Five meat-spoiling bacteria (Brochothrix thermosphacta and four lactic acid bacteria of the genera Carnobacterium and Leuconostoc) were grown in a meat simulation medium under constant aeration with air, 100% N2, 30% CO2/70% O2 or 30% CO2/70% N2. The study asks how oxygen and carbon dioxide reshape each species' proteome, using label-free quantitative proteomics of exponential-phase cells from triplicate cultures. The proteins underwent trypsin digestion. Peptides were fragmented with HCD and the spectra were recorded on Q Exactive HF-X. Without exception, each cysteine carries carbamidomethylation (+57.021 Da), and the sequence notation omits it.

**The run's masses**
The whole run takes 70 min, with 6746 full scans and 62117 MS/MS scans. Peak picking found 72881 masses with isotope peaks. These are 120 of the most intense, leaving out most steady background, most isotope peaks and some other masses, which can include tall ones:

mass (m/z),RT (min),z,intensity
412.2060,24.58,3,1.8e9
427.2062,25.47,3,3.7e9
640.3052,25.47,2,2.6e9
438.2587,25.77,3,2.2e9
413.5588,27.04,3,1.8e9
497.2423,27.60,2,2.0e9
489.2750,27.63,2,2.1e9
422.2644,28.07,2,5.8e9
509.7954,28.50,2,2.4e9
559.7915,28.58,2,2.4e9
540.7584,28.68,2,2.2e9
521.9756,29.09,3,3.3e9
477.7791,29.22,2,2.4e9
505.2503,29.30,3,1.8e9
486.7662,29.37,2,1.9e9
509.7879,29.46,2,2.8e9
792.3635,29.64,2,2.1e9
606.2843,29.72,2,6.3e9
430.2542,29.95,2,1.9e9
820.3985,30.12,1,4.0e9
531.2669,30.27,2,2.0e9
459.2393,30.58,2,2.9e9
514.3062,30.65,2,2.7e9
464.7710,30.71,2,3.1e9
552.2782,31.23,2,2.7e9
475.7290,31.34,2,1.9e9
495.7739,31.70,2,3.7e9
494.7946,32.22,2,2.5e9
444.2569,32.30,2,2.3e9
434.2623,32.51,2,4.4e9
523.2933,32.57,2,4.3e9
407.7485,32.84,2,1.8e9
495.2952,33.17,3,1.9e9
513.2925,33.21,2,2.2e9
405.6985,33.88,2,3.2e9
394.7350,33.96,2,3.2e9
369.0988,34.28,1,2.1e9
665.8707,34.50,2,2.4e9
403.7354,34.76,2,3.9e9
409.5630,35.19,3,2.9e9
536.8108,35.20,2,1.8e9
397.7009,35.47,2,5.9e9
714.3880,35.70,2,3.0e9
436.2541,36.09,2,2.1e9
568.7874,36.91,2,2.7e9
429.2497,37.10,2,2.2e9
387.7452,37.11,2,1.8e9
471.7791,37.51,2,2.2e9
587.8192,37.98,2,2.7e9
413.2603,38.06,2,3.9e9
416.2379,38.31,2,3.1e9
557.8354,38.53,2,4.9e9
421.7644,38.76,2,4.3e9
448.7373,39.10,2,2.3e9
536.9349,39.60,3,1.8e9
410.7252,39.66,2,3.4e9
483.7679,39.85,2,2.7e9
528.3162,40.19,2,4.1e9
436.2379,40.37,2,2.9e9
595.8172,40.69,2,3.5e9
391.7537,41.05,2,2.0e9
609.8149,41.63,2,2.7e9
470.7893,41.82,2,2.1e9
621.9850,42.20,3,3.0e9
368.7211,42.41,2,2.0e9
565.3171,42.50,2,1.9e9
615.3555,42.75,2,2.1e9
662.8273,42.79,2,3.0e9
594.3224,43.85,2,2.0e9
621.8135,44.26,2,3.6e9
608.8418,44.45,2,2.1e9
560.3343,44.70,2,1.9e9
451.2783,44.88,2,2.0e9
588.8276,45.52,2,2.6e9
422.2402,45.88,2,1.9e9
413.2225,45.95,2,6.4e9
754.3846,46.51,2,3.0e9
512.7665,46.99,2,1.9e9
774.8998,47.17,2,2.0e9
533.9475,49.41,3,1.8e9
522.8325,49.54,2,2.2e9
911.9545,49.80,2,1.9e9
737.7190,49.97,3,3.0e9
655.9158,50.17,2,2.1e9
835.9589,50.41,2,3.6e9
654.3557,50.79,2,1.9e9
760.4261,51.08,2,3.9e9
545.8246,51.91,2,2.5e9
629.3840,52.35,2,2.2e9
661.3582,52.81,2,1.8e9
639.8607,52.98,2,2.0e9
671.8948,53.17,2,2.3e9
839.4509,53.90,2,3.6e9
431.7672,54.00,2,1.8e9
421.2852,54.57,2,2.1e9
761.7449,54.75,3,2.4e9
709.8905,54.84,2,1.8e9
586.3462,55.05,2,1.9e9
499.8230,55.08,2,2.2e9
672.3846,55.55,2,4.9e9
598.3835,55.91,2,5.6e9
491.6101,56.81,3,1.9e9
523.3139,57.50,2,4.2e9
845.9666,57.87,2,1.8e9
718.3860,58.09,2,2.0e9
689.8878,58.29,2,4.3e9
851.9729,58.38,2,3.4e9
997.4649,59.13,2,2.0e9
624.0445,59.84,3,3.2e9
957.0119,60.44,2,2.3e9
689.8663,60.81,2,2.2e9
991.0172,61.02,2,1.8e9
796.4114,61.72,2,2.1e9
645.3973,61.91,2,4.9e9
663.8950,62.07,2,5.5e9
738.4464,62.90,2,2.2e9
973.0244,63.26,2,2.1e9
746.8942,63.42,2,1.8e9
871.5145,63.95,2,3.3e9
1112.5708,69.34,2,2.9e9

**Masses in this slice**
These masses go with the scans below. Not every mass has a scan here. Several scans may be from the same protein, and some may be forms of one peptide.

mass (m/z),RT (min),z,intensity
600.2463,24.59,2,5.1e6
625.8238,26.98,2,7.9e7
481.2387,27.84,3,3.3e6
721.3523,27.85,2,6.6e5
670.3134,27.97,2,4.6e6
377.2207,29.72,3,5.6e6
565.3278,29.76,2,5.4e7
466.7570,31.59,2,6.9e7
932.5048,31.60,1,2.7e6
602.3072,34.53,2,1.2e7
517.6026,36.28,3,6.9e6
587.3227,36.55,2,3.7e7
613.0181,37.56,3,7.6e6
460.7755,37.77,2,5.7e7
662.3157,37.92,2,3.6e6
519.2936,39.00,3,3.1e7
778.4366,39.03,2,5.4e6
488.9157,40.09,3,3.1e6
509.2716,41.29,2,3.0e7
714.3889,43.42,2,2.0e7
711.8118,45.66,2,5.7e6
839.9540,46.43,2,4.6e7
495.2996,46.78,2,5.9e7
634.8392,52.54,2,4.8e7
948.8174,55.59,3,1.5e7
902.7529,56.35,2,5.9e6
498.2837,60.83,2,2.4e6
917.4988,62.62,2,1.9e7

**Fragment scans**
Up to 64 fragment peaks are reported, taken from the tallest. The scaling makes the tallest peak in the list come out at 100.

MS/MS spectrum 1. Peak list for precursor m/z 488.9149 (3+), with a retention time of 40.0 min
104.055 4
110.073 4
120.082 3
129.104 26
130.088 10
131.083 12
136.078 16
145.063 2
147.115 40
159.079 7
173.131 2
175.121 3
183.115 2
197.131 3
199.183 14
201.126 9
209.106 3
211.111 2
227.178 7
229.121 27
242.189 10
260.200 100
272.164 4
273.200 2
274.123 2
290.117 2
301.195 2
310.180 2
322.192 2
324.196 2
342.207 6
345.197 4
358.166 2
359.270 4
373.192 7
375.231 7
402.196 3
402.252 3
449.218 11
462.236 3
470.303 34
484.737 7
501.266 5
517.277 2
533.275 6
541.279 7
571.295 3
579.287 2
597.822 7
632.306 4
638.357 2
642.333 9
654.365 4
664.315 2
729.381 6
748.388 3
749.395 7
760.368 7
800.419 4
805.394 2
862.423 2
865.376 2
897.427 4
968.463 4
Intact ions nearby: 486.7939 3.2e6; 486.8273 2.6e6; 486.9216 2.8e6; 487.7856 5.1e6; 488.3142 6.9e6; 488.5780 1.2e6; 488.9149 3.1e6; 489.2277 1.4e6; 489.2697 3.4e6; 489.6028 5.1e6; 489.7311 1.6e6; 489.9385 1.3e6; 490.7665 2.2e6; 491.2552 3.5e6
Candidates, best first:
* RNMVLDAMASNNK selected as M+1 (99%)
Protein: Peptidoglycan glycosyltransferase (CKN69_10375, A0A7Z8CZ41)
Labelled peaks:
ion	m/z
y1	147.115
y2(2+)	131.083
y4	462.236
y5	533.275
y6	664.315
b3	402.196
b4	501.266
b6	729.381
b7	800.419
y1-18	129.104
y1-17	130.088
int. AMA	274.123
M immonium	104.055

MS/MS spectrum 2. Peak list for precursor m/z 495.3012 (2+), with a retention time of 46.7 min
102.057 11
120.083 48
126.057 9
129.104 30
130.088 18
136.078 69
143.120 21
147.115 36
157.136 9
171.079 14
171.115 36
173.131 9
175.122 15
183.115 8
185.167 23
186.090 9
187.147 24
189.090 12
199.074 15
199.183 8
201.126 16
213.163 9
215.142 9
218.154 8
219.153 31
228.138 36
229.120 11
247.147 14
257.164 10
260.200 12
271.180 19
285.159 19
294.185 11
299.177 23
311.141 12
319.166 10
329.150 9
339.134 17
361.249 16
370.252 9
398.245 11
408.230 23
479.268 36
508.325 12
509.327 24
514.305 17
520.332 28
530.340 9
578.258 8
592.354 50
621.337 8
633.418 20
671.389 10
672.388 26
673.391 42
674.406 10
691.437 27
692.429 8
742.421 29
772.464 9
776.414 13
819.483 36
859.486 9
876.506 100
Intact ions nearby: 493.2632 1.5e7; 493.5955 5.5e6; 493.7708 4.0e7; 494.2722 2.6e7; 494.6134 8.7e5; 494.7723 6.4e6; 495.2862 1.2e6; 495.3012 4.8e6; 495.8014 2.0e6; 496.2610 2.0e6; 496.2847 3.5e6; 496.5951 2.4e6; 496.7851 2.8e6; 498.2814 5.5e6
Candidates, best first:
* IGGAVLANFK (99%)
Protein: Peptidoglycan glycosyltransferase (CKN69_10375, A0A7Z8CZ41)
Labelled peaks:
ion	m/z
y1	147.115
y2	294.185
y3	408.230
y4	479.268
y5	592.354
y8	819.483
y9	876.506
b2	171.115
b3	228.138
b4	299.177
b5	398.245
y1-18	129.104
y1-17	130.088
y9-17	859.486
a2	143.120
a4	271.180
a5	370.252
int. GGA	186.090
int. GGAV	285.159
F immonium	120.083

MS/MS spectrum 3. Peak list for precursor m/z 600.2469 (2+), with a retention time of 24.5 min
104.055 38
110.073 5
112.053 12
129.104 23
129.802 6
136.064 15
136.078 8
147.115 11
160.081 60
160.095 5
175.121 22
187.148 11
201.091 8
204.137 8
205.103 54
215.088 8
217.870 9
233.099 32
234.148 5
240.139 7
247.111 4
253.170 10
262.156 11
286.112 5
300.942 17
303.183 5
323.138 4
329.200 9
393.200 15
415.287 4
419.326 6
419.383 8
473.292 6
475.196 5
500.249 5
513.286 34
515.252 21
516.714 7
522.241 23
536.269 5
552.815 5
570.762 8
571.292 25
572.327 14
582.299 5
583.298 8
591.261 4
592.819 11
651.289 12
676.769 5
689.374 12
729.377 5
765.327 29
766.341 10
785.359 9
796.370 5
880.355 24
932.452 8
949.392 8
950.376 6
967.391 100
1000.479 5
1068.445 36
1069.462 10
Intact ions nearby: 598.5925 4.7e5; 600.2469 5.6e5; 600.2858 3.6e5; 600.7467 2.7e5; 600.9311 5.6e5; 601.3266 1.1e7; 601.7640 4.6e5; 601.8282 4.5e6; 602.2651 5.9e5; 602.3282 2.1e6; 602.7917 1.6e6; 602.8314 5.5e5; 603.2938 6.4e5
Candidates, best first:
* MTSDNEEMSR (99%)
Protein: Peptidoglycan glycosyltransferase (CKN69_10375, A0A7Z8CZ41)
Labelled peaks:
ion	m/z
y1	175.121
y2	262.156
y3	393.200
y4	522.241
y5	651.289
y6	765.327
y7	880.355
y8	967.391
y9	1068.445
b2	233.099
y8-18	949.392
y8-17	950.376
y8-18(2+)	475.196
b2-18	215.088
a2	205.103
M immonium	104.055

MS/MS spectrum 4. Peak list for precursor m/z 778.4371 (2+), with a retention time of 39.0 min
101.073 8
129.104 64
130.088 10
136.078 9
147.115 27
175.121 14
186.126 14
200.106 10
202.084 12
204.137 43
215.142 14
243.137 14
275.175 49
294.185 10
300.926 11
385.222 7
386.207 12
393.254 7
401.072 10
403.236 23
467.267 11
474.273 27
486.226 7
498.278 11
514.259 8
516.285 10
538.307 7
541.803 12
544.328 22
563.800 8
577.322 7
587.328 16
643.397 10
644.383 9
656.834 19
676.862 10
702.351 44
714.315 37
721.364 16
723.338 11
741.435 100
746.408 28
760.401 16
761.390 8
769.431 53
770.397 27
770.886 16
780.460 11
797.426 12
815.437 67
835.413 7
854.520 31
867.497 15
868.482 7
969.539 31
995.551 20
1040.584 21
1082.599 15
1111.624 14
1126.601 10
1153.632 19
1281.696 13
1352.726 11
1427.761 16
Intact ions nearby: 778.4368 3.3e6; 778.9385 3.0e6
Candidates, best first:
* KGTGTAADIPGLAQAGK (99%)
Protein: Peptidoglycan glycosyltransferase (CKN69_10375, A0A7Z8CZ41)
Labelled peaks:
ion	m/z
y1	147.115
y2	204.137
y3	275.175
y4	403.236
y5	474.273
y7	644.383
y8	741.435
y9	854.520
y11	1040.584
y12	1111.624
y16	1427.761
b2	186.126
b6	516.285
b7	587.328
b8	702.351
b9	815.437
b12	1082.599
b12(2+)	541.803
b13	1153.632
b13(2+)	577.322
b14	1281.696
b15	1352.726
y1-18	129.104
y1-17	130.088
y4-18	385.222
y4-17	386.207
b6-18	498.278
b9-18	797.426
precursor-18(2+)	769.431
int. AQ	200.106
int. PGLAQ	467.267
int. PGLAQA	538.307
Q immonium	101.073

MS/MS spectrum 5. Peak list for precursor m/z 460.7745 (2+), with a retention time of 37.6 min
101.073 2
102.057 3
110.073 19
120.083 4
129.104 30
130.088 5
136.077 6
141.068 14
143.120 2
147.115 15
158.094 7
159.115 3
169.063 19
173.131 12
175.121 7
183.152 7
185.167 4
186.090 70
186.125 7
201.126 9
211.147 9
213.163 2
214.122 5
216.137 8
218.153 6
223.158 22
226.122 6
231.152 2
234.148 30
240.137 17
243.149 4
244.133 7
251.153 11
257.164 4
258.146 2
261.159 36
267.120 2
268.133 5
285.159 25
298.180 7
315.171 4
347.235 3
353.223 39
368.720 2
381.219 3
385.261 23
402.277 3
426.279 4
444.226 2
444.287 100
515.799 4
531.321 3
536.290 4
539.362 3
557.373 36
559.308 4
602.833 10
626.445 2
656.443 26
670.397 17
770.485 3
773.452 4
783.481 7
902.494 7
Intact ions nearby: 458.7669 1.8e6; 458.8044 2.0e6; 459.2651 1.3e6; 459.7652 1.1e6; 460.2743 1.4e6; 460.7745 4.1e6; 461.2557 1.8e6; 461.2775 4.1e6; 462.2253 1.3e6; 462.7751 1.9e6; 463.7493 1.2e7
Candidates, best first:
* HIGIDPIR (95%)
Protein: Peptidoglycan glycosyltransferase (CKN69_10375, A0A7Z8CZ41)
Labelled peaks:
ion	m/z
y1	175.121
y3	385.261
y6	670.397
y7	783.481
b2	251.153
b5	536.290
y1-17	158.094
a2	223.158
H immonium	110.073

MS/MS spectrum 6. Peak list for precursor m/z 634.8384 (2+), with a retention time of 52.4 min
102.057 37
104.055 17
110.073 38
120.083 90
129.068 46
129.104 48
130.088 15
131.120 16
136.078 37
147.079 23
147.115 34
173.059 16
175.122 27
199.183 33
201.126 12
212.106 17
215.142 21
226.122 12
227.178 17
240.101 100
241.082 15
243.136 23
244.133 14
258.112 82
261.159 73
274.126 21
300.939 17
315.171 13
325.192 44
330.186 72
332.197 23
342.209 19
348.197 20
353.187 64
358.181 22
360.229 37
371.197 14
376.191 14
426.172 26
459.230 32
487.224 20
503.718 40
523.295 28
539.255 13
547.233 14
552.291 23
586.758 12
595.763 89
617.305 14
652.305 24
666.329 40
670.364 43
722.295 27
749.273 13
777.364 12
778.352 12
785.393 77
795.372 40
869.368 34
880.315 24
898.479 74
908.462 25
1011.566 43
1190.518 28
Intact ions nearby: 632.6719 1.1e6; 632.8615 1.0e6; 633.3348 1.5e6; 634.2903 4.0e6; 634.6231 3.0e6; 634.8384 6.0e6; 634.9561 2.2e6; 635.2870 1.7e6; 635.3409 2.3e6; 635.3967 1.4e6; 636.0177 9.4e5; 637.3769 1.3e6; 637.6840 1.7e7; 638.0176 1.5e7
Candidates, best first:
* EQILDFYVNK (99%)
Protein: Peptidoglycan glycosyltransferase (CKN69_10375, A0A7Z8CZ41)
Labelled peaks:
ion	m/z
y1	147.115
y2	261.159
y3	360.229
y4	523.295
y5	670.364
y6	785.393
y7	898.479
y8	1011.566
b2	258.112
b3	371.197
y1-18	129.104
y1-17	130.088
y2-17	244.133
b2-18	240.101
b2-17	241.082
b3-18	353.187
a1	102.057
int. IL-28	199.183
int. IL	227.178
int. ILD	342.209
int. LDF	376.191
int. DFY	426.172
int. LDFY	539.255
F immonium	120.083
Y immonium	136.078

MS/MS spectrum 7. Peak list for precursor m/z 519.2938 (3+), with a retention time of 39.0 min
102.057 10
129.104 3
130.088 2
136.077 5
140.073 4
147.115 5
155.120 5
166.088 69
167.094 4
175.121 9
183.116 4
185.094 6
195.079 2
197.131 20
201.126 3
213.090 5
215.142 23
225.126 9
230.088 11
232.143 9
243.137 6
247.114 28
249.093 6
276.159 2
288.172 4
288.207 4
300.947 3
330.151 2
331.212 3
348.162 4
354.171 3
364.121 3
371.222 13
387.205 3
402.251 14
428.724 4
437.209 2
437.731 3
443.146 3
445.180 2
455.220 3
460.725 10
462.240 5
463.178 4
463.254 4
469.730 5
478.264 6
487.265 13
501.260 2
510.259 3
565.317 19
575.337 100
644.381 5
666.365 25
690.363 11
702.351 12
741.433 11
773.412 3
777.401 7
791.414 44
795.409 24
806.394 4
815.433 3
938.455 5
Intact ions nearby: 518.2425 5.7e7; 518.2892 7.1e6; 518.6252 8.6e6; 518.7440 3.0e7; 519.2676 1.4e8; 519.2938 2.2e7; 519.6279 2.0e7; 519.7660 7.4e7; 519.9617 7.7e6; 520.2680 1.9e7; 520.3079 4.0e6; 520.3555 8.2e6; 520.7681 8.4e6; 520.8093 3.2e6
Same neutral mass as scan 4, at another charge and at about the same time. The peaks in common include scan 4's b8, b9, y1, y7 and y8.
Candidates, best first:
* KGTGTAADIPGLAQAGK (90%)
Protein: Peptidoglycan glycosyltransferase (CKN69_10375, A0A7Z8CZ41)
Labelled peaks:
ion	m/z
y1	147.115
y7	644.381
y8	741.433
y8(2+)	371.222
b8	702.351
b9	815.433
y1-18	129.104
y1-17	130.088

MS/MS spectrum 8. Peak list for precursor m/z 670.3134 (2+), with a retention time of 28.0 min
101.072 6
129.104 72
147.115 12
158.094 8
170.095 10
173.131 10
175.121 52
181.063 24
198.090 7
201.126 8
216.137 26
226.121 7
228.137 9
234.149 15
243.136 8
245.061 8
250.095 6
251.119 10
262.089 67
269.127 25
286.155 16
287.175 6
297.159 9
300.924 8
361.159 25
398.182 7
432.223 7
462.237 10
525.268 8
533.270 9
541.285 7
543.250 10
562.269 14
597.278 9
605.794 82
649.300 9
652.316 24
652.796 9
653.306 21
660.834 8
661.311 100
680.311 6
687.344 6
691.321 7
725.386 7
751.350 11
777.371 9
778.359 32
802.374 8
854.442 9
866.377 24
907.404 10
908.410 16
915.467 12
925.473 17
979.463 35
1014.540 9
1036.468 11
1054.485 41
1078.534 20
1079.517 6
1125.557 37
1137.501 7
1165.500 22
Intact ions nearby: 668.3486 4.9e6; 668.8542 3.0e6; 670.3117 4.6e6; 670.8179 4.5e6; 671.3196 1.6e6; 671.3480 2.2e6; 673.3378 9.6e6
Candidates, best first:
* NM[Oxidation]VLDAM[Oxidation]ASNNK (99%)
Protein: Peptidoglycan glycosyltransferase (CKN69_10375, A0A7Z8CZ41)
Labelled peaks:
ion	m/z
y1	147.115
y4	462.237
y5	533.270
y6	680.311
y7	751.350
y8	866.377
y9	979.463
y10	1078.534
b2	262.089
b3	361.159
y1-18	129.104
y8-64	802.374
y9-64	915.467
y10-64	1014.540
b2-64	198.090
b2-17	245.061
b3-64	297.159
precursor-18(2+)	661.311
Another precursor seems to contribute: ERFESQMQER [z=2] - y1 175.121, b2 286.155, y3 432.223, b4 562.269, b5 649.300, y6 778.359, y7 907.404, b7 908.410, b8 1036.468

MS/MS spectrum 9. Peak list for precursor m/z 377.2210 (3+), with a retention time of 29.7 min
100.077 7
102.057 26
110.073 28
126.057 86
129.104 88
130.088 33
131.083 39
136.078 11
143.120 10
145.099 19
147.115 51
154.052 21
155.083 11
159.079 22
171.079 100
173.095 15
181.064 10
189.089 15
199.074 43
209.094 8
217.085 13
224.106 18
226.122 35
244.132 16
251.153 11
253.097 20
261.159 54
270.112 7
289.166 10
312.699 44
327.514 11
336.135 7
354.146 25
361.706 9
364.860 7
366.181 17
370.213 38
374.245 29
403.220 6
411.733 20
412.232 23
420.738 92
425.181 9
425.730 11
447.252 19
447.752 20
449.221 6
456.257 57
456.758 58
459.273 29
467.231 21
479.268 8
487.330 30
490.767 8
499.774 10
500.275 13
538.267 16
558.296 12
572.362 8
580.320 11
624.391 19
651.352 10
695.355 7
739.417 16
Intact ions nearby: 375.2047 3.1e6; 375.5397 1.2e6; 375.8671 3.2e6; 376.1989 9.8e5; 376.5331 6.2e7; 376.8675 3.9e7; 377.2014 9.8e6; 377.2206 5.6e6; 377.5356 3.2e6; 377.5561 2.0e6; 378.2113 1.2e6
Candidates, best first:
* KQTAELGLNR (90%)
Protein: Peptidoglycan glycosyltransferase (CKN69_10375, A0A7Z8CZ41)
Labelled peaks:
ion	m/z
y2	289.166
y4	459.273
y5	572.362
b5	558.296
b8-18(2+)	412.232

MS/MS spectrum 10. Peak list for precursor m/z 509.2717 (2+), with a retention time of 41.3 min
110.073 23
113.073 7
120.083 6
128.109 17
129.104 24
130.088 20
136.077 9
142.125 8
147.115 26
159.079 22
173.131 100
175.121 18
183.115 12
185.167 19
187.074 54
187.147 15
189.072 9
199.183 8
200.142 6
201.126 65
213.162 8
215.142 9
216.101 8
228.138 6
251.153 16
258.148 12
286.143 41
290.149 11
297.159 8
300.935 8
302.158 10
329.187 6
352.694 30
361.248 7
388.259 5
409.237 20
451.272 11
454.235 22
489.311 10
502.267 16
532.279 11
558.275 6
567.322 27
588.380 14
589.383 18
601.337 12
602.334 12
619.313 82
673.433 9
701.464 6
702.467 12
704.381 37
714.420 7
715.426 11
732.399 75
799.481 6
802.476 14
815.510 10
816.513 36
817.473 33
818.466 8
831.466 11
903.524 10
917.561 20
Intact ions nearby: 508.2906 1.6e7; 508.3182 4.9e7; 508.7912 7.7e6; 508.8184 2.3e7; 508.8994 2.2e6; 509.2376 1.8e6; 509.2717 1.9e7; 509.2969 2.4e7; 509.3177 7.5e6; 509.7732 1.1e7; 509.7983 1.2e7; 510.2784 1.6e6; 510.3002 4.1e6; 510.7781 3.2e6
Candidates, best first:
* DAVISIEDR (99%)
Protein: Peptidoglycan glycosyltransferase (CKN69_10375, A0A7Z8CZ41)
Labelled peaks:
ion	m/z
y1	175.121
y2	290.149
y4	532.279
y5	619.313
y6	732.399
y7	831.466
b2	187.074
b3	286.143
a2	159.079
a3	258.148
Another precursor seems to contribute: VTNLVQTIK [z=2] - y1 147.115, b2 201.126, y3 361.248, y4 489.311, y5 588.380, y6 701.464, y7 815.510

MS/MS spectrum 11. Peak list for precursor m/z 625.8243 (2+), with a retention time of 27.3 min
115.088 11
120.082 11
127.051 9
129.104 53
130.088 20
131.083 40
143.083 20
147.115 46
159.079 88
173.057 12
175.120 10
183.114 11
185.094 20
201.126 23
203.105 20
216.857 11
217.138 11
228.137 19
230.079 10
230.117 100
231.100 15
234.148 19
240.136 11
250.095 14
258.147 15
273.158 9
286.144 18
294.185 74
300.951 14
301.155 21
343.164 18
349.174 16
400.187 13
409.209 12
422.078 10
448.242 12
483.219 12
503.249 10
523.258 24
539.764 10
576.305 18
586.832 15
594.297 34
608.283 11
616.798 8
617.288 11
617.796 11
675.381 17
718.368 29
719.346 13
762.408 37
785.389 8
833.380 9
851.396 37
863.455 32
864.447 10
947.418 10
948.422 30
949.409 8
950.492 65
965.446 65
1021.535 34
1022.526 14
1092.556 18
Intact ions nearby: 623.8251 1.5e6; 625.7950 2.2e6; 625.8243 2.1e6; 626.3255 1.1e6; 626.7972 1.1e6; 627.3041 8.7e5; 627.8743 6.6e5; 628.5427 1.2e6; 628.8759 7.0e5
Candidates, best first:
* SAAASTSVQVDSK (99%)
Protein: Peptidoglycan glycosyltransferase (CKN69_10375, A0A7Z8CZ41)
Labelled peaks:
ion	m/z
y1	147.115
y2	234.148
y3	349.174
y4	448.242
y5	576.305
y6	675.381
y7	762.408
y8	863.455
y9	950.492
y10	1021.535
y11	1092.556
b2	159.079
b3	230.117
b4	301.155
y1-18	129.104
y1-17	130.088
b9-18	785.389
a2	131.083
a4	273.158
int. AA-28	115.088
int. AA	143.083
int. VQ	228.137
int. QVD	343.164

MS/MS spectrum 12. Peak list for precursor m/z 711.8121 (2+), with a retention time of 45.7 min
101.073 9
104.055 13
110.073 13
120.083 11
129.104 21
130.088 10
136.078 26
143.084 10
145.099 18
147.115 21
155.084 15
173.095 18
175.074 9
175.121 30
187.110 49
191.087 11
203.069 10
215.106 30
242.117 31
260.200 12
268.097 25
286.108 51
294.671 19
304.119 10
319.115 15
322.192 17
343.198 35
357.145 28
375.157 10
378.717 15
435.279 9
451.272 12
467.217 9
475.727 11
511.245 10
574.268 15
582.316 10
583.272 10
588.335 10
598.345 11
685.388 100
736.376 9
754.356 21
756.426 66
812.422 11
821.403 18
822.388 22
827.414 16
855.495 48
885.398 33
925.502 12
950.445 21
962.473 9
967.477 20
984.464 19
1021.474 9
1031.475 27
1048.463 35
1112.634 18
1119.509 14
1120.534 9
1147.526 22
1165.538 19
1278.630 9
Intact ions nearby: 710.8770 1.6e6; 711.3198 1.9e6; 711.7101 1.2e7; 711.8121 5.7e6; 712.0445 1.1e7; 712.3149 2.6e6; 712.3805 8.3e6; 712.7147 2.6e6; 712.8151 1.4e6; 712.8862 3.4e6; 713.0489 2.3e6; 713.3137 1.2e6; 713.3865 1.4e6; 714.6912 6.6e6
Candidates, best first:
* DSTAYMM[Oxidation]TDMLK (55%)
* DSTAYMMTDM[Oxidation]LK (40%)
These differ only in where the modification sits.
Protein: Peptidoglycan glycosyltransferase (CKN69_10375, A0A7Z8CZ41)
Labelled peaks for the first candidate:
ion	m/z
y1	147.115
y2	260.200
y6	754.356
y7	885.398
y8	1048.463
y9	1119.509
b2	203.069
b3	304.119
b4	375.157
y1-18	129.104
y1-17	130.088
y7-64	821.403
y8-64	984.464
b3-18	286.108
b4-18	357.145
a2	175.074
M immonium	104.055
Y immonium	136.078

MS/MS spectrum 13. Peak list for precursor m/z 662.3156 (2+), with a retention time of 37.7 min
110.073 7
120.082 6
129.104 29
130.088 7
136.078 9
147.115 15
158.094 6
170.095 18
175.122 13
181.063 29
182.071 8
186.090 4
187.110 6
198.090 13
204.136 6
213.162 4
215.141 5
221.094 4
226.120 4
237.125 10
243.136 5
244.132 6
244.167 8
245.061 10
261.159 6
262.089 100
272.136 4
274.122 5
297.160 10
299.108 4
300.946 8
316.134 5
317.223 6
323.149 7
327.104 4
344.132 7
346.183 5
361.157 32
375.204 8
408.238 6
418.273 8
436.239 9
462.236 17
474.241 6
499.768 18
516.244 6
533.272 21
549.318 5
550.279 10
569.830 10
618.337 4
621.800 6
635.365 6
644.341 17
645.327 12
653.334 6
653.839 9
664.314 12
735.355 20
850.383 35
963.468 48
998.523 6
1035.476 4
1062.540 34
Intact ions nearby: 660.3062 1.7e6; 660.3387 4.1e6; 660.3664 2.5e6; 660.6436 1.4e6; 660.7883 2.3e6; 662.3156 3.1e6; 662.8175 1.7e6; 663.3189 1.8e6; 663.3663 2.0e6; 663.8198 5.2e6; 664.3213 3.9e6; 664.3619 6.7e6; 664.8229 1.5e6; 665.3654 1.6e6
Relative to scan 8, the neutral mass is about 16.00 Da lighter. The peaks in common include that scan's b2, b3, y1, y4 and y5. Shifted by that mass: scan 8's y6 to 664.314, y7 to 735.355, y8 to 850.383, y9 to 963.468, y10 to 1062.540.
Candidates, best first:
* NM[Oxidation]VLDAMASNNK (99%)
Protein: Peptidoglycan glycosyltransferase (CKN69_10375, A0A7Z8CZ41)
Labelled peaks:
ion	m/z
y1	147.115
y2	261.159
y3	375.204
y4	462.236
y5	533.272
y6	664.314
y7	735.355
y8	850.383
y9	963.468
y10	1062.540
b2	262.089
b3	361.157
b4	474.241
y1-18	129.104
y1-17	130.088
y2-17	244.132
y5-17	516.244
b2-64	198.090
b2-17	245.061
b3-64	297.160
b3-17	344.132
int. VL	213.162

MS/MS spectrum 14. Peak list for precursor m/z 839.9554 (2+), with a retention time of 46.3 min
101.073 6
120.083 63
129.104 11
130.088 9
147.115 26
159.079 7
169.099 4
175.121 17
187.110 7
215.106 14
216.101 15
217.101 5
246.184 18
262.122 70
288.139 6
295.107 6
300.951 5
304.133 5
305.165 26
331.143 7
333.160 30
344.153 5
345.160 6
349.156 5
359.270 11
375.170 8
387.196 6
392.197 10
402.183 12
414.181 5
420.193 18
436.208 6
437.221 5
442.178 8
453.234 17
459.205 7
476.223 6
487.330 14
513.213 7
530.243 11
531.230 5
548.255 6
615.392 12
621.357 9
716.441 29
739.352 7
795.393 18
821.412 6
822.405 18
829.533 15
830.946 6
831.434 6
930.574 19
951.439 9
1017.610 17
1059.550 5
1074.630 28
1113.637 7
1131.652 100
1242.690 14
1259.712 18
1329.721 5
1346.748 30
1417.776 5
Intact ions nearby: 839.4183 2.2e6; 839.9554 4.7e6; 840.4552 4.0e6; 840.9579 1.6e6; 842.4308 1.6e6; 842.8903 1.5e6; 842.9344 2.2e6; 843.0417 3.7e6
Candidates, best first:
* GGFASQGGSTLTQQLVK (99%)
Protein: Peptidoglycan glycosyltransferase (CKN69_10375, A0A7Z8CZ41)
Labelled peaks:
ion	m/z
y1	147.115
y2	246.184
y3	359.270
y4	487.330
y5	615.392
y6	716.441
y7	829.533
y8	930.574
y9	1017.610
y10	1074.630
y11	1131.652
y12	1259.712
y13	1346.748
y14	1417.776
b3	262.122
b4	333.160
b5	420.193
b6	548.255
y1-18	129.104
y1-17	130.088
y11-18	1113.637
y12-17	1242.690
y12-18(2+)	621.357
y13-17	1329.721
b5-18	402.183
b6-18	530.243
b6-17	531.230
a4	305.165
a5	392.197
precursor-18(2+)	830.946
precursor-17(2+)	831.434
int. AS	159.079
int. SQ	216.101
Q immonium	101.073
F immonium	120.083

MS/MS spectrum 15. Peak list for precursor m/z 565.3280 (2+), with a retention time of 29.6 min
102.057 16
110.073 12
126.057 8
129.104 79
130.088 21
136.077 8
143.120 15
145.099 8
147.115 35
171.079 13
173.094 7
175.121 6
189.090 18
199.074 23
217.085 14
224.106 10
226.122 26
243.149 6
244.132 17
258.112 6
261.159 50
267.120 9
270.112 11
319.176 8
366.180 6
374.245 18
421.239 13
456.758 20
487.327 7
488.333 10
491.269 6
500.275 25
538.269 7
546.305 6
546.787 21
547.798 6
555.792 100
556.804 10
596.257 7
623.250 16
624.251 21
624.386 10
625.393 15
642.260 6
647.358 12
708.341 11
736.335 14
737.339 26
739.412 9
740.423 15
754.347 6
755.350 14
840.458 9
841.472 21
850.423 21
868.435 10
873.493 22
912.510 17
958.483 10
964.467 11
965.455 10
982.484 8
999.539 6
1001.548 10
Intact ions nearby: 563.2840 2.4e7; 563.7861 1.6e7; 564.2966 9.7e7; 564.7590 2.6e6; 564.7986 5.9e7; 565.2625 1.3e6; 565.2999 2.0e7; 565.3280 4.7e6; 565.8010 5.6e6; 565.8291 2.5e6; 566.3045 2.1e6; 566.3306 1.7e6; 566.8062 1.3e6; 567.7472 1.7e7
Candidates, best first:
* KQTAELGLNR (90%)
Protein: Peptidoglycan glycosyltransferase (CKN69_10375, A0A7Z8CZ41)
Labelled peaks:
ion	m/z
y1	175.121
y8	873.493
y9	1001.548
b8	841.472
b8(2+)	421.239
precursor-17(2+)	556.804
E immonium	102.057

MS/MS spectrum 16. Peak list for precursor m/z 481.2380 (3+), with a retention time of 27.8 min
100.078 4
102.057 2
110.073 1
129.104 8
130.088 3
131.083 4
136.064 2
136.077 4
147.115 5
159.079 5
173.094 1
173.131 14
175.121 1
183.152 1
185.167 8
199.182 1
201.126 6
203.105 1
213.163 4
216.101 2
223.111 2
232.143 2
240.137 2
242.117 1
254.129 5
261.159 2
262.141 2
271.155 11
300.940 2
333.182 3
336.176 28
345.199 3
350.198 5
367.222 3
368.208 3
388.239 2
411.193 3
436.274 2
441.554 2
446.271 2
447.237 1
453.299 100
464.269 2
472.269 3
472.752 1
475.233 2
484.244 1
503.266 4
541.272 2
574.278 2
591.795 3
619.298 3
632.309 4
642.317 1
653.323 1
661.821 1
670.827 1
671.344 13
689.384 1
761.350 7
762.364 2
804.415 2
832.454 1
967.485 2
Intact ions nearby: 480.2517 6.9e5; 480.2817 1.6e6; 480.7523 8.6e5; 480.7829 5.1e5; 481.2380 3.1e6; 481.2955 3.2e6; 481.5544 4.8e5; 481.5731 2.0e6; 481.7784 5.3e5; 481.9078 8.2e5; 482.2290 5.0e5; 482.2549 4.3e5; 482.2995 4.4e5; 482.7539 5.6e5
Candidates, best first:
* TGTTNYDDKIADK (90%)
Protein: Peptidoglycan glycosyltransferase (CKN69_10375, A0A7Z8CZ41)
Labelled peaks:
ion	m/z
y1	147.115
y2	262.141
y3	333.182
y4	446.271
y6	689.384
y6(2+)	345.199
y7	804.415
y8	967.485
y8(2+)	484.244
y9(2+)	541.272
y10(2+)	591.795
y11(2+)	642.317
y12(2+)	670.827
b2	159.079
y1-18	129.104
y1-17	130.088
y12-18(2+)	661.821
b3-18	242.117
a2	131.083
precursor-18(3+)	475.233
Y immonium	136.077

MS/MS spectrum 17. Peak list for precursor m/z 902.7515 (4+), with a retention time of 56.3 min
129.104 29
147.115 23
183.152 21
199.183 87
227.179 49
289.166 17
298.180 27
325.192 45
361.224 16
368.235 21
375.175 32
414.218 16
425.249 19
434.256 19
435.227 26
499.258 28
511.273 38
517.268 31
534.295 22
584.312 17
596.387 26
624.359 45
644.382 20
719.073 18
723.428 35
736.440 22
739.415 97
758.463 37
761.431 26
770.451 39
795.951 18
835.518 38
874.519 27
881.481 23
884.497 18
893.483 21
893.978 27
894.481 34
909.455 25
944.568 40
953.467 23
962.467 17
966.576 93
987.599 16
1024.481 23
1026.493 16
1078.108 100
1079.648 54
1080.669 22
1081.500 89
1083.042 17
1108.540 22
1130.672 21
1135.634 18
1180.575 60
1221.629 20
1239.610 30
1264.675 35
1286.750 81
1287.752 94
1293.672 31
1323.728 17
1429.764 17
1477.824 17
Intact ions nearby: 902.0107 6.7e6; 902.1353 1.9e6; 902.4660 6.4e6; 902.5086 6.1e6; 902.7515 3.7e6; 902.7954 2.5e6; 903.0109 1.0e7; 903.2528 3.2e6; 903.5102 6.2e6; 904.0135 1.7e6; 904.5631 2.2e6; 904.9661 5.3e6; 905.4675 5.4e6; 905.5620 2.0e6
Candidates, best first:
* KPATVVSSPVLN[Deamidated]GSNPAAKPGPNVSSSNIVTELFVK selected as M+1 (55%)
* KPATVVSSPVLNGSN[Deamidated]PAAKPGPNVSSSNIVTELFVK selected as M+1 (30%)
Protein: Peptidoglycan glycosyltransferase (CKN69_10375, A0A7Z8CZ41)
Labelled peaks for the first candidate:
ion	m/z
y1	147.115
y6	736.440
y12	1323.728
y21(2+)	1078.108
y21(3+)	719.073
y25(2+)	1264.675
b6	596.387
b8	770.451
b9(2+)	434.256
b10	966.576
y1-18	129.104
b9-18(2+)	425.249
int. PAAK	368.235

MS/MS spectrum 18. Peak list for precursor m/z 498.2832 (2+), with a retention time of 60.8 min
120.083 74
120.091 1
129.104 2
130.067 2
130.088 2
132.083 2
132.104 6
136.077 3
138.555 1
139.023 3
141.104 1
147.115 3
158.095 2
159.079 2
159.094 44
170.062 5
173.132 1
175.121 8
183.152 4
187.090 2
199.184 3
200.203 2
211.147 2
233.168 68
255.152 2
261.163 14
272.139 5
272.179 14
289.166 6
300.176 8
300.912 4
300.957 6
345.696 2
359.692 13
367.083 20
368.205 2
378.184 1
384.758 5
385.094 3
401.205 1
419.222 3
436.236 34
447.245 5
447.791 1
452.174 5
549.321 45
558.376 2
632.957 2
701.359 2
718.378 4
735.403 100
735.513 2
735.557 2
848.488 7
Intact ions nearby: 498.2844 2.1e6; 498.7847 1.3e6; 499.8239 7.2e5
Candidates, best first:
* FLWIFNR (99%)
Protein: Peptidoglycan glycosyltransferase (CKN69_10375, A0A7Z8CZ41)
Labelled peaks:
ion	m/z
y1	175.121
y2	289.166
y3	436.236
y4	549.321
y5	735.403
y5(2+)	368.205
y6	848.488
b2	261.163
b3	447.245
y1-17	158.095
y2-17	272.139
y5-17	718.378
y5-17(2+)	359.692
a2	233.168
int. LW-28	272.179
int. LW	300.176
F immonium	120.083
W immonium	159.094

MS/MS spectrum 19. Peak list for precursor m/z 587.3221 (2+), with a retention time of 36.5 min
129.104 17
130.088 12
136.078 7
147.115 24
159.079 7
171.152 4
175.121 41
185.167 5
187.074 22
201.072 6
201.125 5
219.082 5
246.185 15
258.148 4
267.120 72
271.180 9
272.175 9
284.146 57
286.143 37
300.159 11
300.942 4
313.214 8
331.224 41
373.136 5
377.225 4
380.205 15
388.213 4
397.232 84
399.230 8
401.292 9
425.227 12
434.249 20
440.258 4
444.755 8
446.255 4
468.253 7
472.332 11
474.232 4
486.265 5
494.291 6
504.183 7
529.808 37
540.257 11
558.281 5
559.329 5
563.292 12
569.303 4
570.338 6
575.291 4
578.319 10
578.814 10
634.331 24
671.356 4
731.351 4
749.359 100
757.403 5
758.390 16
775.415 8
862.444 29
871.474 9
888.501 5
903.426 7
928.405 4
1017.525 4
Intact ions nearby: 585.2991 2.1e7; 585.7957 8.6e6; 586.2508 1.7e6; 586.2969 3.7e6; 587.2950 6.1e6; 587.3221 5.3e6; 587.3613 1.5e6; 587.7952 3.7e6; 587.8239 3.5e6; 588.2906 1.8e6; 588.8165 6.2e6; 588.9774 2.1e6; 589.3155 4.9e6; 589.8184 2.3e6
Compared with scan 10, the neutral mass is about 156.10 Da heavier. Shared peaks include that scan's b2, b3 and y1. Shifted by that mass: that scan's y2 to 446.255 (y3 here), y5 to 775.415 (y6 here), y6 to 888.501 (y7 here).
Candidates, best first:
* DAVISIEDRR (99%)
Protein: Peptidoglycan glycosyltransferase (CKN69_10375, A0A7Z8CZ41)
Labelled peaks:
ion	m/z
y1	175.121
y2	331.224
y3	446.255
y6	775.415
y6(2+)	388.213
y7	888.501
y7(2+)	444.755
y8(2+)	494.291
y9(2+)	529.808
b2	187.074
b3	286.143
b4	399.230
b5	486.265
y2-18	313.214
y5-17	671.356
y6-18	757.403
y6-17	758.390
y7-17	871.474
b5-18	468.253
a2	159.079
a3	258.148
precursor-18(2+)	578.319
precursor-17(2+)	578.814

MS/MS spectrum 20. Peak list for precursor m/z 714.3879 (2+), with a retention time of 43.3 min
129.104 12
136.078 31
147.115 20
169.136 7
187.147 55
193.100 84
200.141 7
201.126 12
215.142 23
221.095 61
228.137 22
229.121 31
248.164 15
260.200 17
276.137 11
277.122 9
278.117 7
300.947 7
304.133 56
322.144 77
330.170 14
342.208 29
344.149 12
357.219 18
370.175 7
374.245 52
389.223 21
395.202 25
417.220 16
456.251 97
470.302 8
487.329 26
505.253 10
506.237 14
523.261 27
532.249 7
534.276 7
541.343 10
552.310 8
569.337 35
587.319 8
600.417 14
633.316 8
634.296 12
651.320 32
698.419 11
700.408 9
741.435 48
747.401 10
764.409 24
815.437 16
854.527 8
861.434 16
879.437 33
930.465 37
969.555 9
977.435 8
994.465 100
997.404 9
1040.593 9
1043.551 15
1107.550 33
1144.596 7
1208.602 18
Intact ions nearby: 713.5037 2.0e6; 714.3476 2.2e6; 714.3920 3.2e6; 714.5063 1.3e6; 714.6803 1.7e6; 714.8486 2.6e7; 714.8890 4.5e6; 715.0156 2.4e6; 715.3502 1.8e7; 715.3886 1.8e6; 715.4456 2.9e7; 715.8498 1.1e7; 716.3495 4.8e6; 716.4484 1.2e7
Against scan 4, the neutral mass is about 128.10 Da lighter. The peaks in common include scan 4's y1, y8 and y11.
Candidates, best first:
* GTGTAADIPGLAQAGK (90%)
Protein: Peptidoglycan glycosyltransferase (CKN69_10375, A0A7Z8CZ41)
Labelled peaks:
ion	m/z
y1	147.115
y8	741.435
y10	969.555
y11	1040.593
b5-18	370.175

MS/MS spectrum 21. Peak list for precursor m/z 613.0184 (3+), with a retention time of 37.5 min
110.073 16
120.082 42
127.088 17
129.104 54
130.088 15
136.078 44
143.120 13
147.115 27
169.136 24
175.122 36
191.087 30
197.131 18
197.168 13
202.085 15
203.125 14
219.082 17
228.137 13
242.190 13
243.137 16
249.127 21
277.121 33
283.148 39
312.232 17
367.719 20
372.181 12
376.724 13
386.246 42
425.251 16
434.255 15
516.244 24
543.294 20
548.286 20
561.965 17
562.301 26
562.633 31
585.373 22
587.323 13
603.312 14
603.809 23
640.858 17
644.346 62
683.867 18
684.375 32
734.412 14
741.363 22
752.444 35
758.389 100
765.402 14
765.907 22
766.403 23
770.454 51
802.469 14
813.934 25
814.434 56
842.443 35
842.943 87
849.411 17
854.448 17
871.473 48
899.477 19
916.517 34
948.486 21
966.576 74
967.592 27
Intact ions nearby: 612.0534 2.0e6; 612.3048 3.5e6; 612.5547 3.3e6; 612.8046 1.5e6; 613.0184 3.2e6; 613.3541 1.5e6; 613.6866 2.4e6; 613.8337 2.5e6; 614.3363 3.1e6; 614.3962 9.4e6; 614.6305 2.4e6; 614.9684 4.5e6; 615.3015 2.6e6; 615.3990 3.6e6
Candidates, best first:
* KPATVVSSPVLNGSNPAAK (90%)
Protein: Peptidoglycan glycosyltransferase (CKN69_10375, A0A7Z8CZ41)
Labelled peaks:
ion	m/z
y1	147.115
y4	386.246
y6	587.323
y7	644.346
y8	758.389
y9	871.473
b8	770.454
b9(2+)	434.255
b10	966.576
y1-18	129.104
y1-17	130.088
y8-17	741.363
y9-17	854.448
b8-18	752.444
b8-18(2+)	376.724
b9-18(2+)	425.251

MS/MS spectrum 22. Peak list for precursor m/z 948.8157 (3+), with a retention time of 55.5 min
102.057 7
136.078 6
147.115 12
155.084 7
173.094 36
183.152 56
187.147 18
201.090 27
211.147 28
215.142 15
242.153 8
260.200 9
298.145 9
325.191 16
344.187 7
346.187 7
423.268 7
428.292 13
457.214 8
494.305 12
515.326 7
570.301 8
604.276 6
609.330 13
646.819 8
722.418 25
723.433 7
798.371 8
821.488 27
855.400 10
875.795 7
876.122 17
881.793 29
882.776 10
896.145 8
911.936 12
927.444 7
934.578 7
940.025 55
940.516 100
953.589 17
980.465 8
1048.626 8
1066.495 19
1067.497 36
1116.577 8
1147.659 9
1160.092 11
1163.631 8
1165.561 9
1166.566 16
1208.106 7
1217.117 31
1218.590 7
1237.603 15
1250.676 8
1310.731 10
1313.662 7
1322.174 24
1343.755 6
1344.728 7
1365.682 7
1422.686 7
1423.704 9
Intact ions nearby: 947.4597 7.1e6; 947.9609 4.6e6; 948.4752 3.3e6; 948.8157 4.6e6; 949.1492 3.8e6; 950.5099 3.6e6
Candidates, best first:
* AEPINSGLVDHTEETSDNLVIDAYLK selected as M+1 (99%)
Protein: Peptidoglycan glycosyltransferase (CKN69_10375, A0A7Z8CZ41)
Labelled peaks:
ion	m/z
y1	147.115
y2	260.200
y3	423.268
y4	494.305
y5	609.330
y6	722.418
y7	821.488
y8	934.578
y9	1048.626
y10	1163.631
y11	1250.676
y20(2+)	1116.577
y21(2+)	1160.092
y22(2+)	1217.117
y24(2+)	1322.174
y24(3+)	881.793
b2	201.090
b3	298.145
y22-18(2+)	1208.106
y24-17(2+)	1313.662
b22-18(2+)	1166.566
a2	173.094
int. PIN	325.191
E immonium	102.057
Y immonium	136.078

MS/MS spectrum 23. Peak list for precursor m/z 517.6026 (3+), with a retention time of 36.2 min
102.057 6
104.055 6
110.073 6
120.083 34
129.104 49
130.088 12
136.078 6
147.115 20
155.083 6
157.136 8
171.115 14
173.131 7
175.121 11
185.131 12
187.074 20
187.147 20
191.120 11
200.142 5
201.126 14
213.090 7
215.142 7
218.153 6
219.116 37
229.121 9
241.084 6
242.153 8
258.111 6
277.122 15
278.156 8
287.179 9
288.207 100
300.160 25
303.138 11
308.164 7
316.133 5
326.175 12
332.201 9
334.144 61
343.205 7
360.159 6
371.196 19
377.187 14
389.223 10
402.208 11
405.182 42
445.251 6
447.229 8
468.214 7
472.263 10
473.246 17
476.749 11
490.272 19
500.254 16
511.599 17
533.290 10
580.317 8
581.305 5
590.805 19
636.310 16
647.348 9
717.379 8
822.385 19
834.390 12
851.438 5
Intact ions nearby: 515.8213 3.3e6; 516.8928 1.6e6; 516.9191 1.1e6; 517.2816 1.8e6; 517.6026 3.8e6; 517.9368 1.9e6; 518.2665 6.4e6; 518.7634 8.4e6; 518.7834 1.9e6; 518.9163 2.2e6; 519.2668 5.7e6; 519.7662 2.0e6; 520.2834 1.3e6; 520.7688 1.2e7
Candidates, best first:
* QEIDLTSKGETAMK (99%)
Protein: Peptidoglycan glycosyltransferase (CKN69_10375, A0A7Z8CZ41)
Labelled peaks:
ion	m/z
y1	147.115
y2	278.156
y6	636.310
y8	851.438
y9(2+)	476.749
y10(2+)	533.290
y11(2+)	590.805
y12(2+)	647.348
b2	258.111
b3	371.196
y1-18	129.104
y1-17	130.088
b2-17	241.084
b4-18	468.214
b5-18	581.305
a3	343.205
precursor-18(3+)	511.599
E immonium	102.057
M immonium	104.055

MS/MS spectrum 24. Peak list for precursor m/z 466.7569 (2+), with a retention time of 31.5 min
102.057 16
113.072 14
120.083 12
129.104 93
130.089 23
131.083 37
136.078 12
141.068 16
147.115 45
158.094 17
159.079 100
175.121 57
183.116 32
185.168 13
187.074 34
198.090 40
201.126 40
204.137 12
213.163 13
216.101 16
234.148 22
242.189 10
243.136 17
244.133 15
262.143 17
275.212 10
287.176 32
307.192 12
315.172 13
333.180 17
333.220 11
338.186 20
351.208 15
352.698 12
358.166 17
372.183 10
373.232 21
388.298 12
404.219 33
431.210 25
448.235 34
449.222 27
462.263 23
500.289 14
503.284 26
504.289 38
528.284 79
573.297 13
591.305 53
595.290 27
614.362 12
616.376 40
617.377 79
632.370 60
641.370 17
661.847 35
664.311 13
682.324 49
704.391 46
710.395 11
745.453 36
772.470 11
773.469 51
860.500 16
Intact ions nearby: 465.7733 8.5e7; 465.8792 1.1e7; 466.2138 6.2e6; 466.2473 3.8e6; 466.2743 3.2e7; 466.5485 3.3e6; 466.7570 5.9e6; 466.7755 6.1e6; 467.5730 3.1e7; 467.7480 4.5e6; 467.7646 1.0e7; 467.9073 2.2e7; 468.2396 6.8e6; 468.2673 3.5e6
Candidates, best first:
* EVIEEVSK (98%)
Protein: Peptidoglycan glycosyltransferase (CKN69_10375, A0A7Z8CZ41)
Labelled peaks:
ion	m/z
y1	147.115
y2	234.148
y3	333.220
y4	462.263
y5	591.305
y6	704.391
y6(2+)	352.698
y1-18	129.104
y1-17	130.089
y5-18	573.297
a1	102.057
a2	201.126

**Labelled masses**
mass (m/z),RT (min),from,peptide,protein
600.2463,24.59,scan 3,MTSDNEEMSR,Peptidoglycan glycosyltransferase (A0A7Z8CZ41)
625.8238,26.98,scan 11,SAAASTSVQVDSK,Peptidoglycan glycosyltransferase (A0A7Z8CZ41)
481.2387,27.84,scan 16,TGTTNYDDKIADK,Peptidoglycan glycosyltransferase (A0A7Z8CZ41)
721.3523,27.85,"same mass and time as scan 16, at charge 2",TGTTNYDDKIADK,Peptidoglycan glycosyltransferase (A0A7Z8CZ41)
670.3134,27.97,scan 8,NM[Oxidation]VLDAM[Oxidation]ASNNK,Peptidoglycan glycosyltransferase (A0A7Z8CZ41)
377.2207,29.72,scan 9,KQTAELGLNR,Peptidoglycan glycosyltransferase (A0A7Z8CZ41)
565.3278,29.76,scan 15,KQTAELGLNR,Peptidoglycan glycosyltransferase (A0A7Z8CZ41)
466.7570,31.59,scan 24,EVIEEVSK,Peptidoglycan glycosyltransferase (A0A7Z8CZ41)
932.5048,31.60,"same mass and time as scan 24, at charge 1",EVIEEVSK,Peptidoglycan glycosyltransferase (A0A7Z8CZ41)
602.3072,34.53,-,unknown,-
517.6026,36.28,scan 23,QEIDLTSKGETAMK,Peptidoglycan glycosyltransferase (A0A7Z8CZ41)
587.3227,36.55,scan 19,DAVISIEDRR,Peptidoglycan glycosyltransferase (A0A7Z8CZ41)
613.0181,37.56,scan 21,KPATVVSSPVLNGSNPAAK,Peptidoglycan glycosyltransferase (A0A7Z8CZ41)
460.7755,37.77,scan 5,HIGIDPIR,Peptidoglycan glycosyltransferase (A0A7Z8CZ41)
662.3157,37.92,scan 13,NM[Oxidation]VLDAMASNNK,Peptidoglycan glycosyltransferase (A0A7Z8CZ41)
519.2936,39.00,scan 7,KGTGTAADIPGLAQAGK,Peptidoglycan glycosyltransferase (A0A7Z8CZ41)
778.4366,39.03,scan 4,KGTGTAADIPGLAQAGK,Peptidoglycan glycosyltransferase (A0A7Z8CZ41)
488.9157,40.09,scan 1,RNMVLDAMASNNK selected as M+1,Peptidoglycan glycosyltransferase (A0A7Z8CZ41)
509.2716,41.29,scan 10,DAVISIEDR,Peptidoglycan glycosyltransferase (A0A7Z8CZ41)
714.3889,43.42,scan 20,GTGTAADIPGLAQAGK,Peptidoglycan glycosyltransferase (A0A7Z8CZ41)
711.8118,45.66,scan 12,DSTAYMM[Oxidation]TDMLK (site uncertain),Peptidoglycan glycosyltransferase (A0A7Z8CZ41)
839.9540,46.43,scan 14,GGFASQGGSTLTQQLVK,Peptidoglycan glycosyltransferase (A0A7Z8CZ41)
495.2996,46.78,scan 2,IGGAVLANFK,Peptidoglycan glycosyltransferase (A0A7Z8CZ41)
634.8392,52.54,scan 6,EQILDFYVNK,Peptidoglycan glycosyltransferase (A0A7Z8CZ41)
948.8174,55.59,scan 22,AEPINSGLVDHTEETSDNLVIDAYLK selected as M+1,Peptidoglycan glycosyltransferase (A0A7Z8CZ41)
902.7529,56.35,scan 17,KPATVVSSPVLN[Deamidated]GSNPAAKPGPNVSSSNIVTELFVK selected as M+1 (uncertain),Peptidoglycan glycosyltransferase (A0A7Z8CZ41)
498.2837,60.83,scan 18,FLWIFNR,Peptidoglycan glycosyltransferase (A0A7Z8CZ41)
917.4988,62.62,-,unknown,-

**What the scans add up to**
- Scans 1, 2, 3, 4, 5, 6, 7, 8, 9, 10, 11, 12, 13, 14, 15, 16, 17, 18, 19, 20, 21, 22, 23 and 24: 21 peptides of Peptidoglycan glycosyltransferase (CKN69_10375, A0A7Z8CZ41). These scans cover residues 1-10, 100-109, 113-147, 180-189, 245-257, 268-301, 365-374, 521-546, 551-580, 646-681, 773-785 and 858-864 of its 865 residues.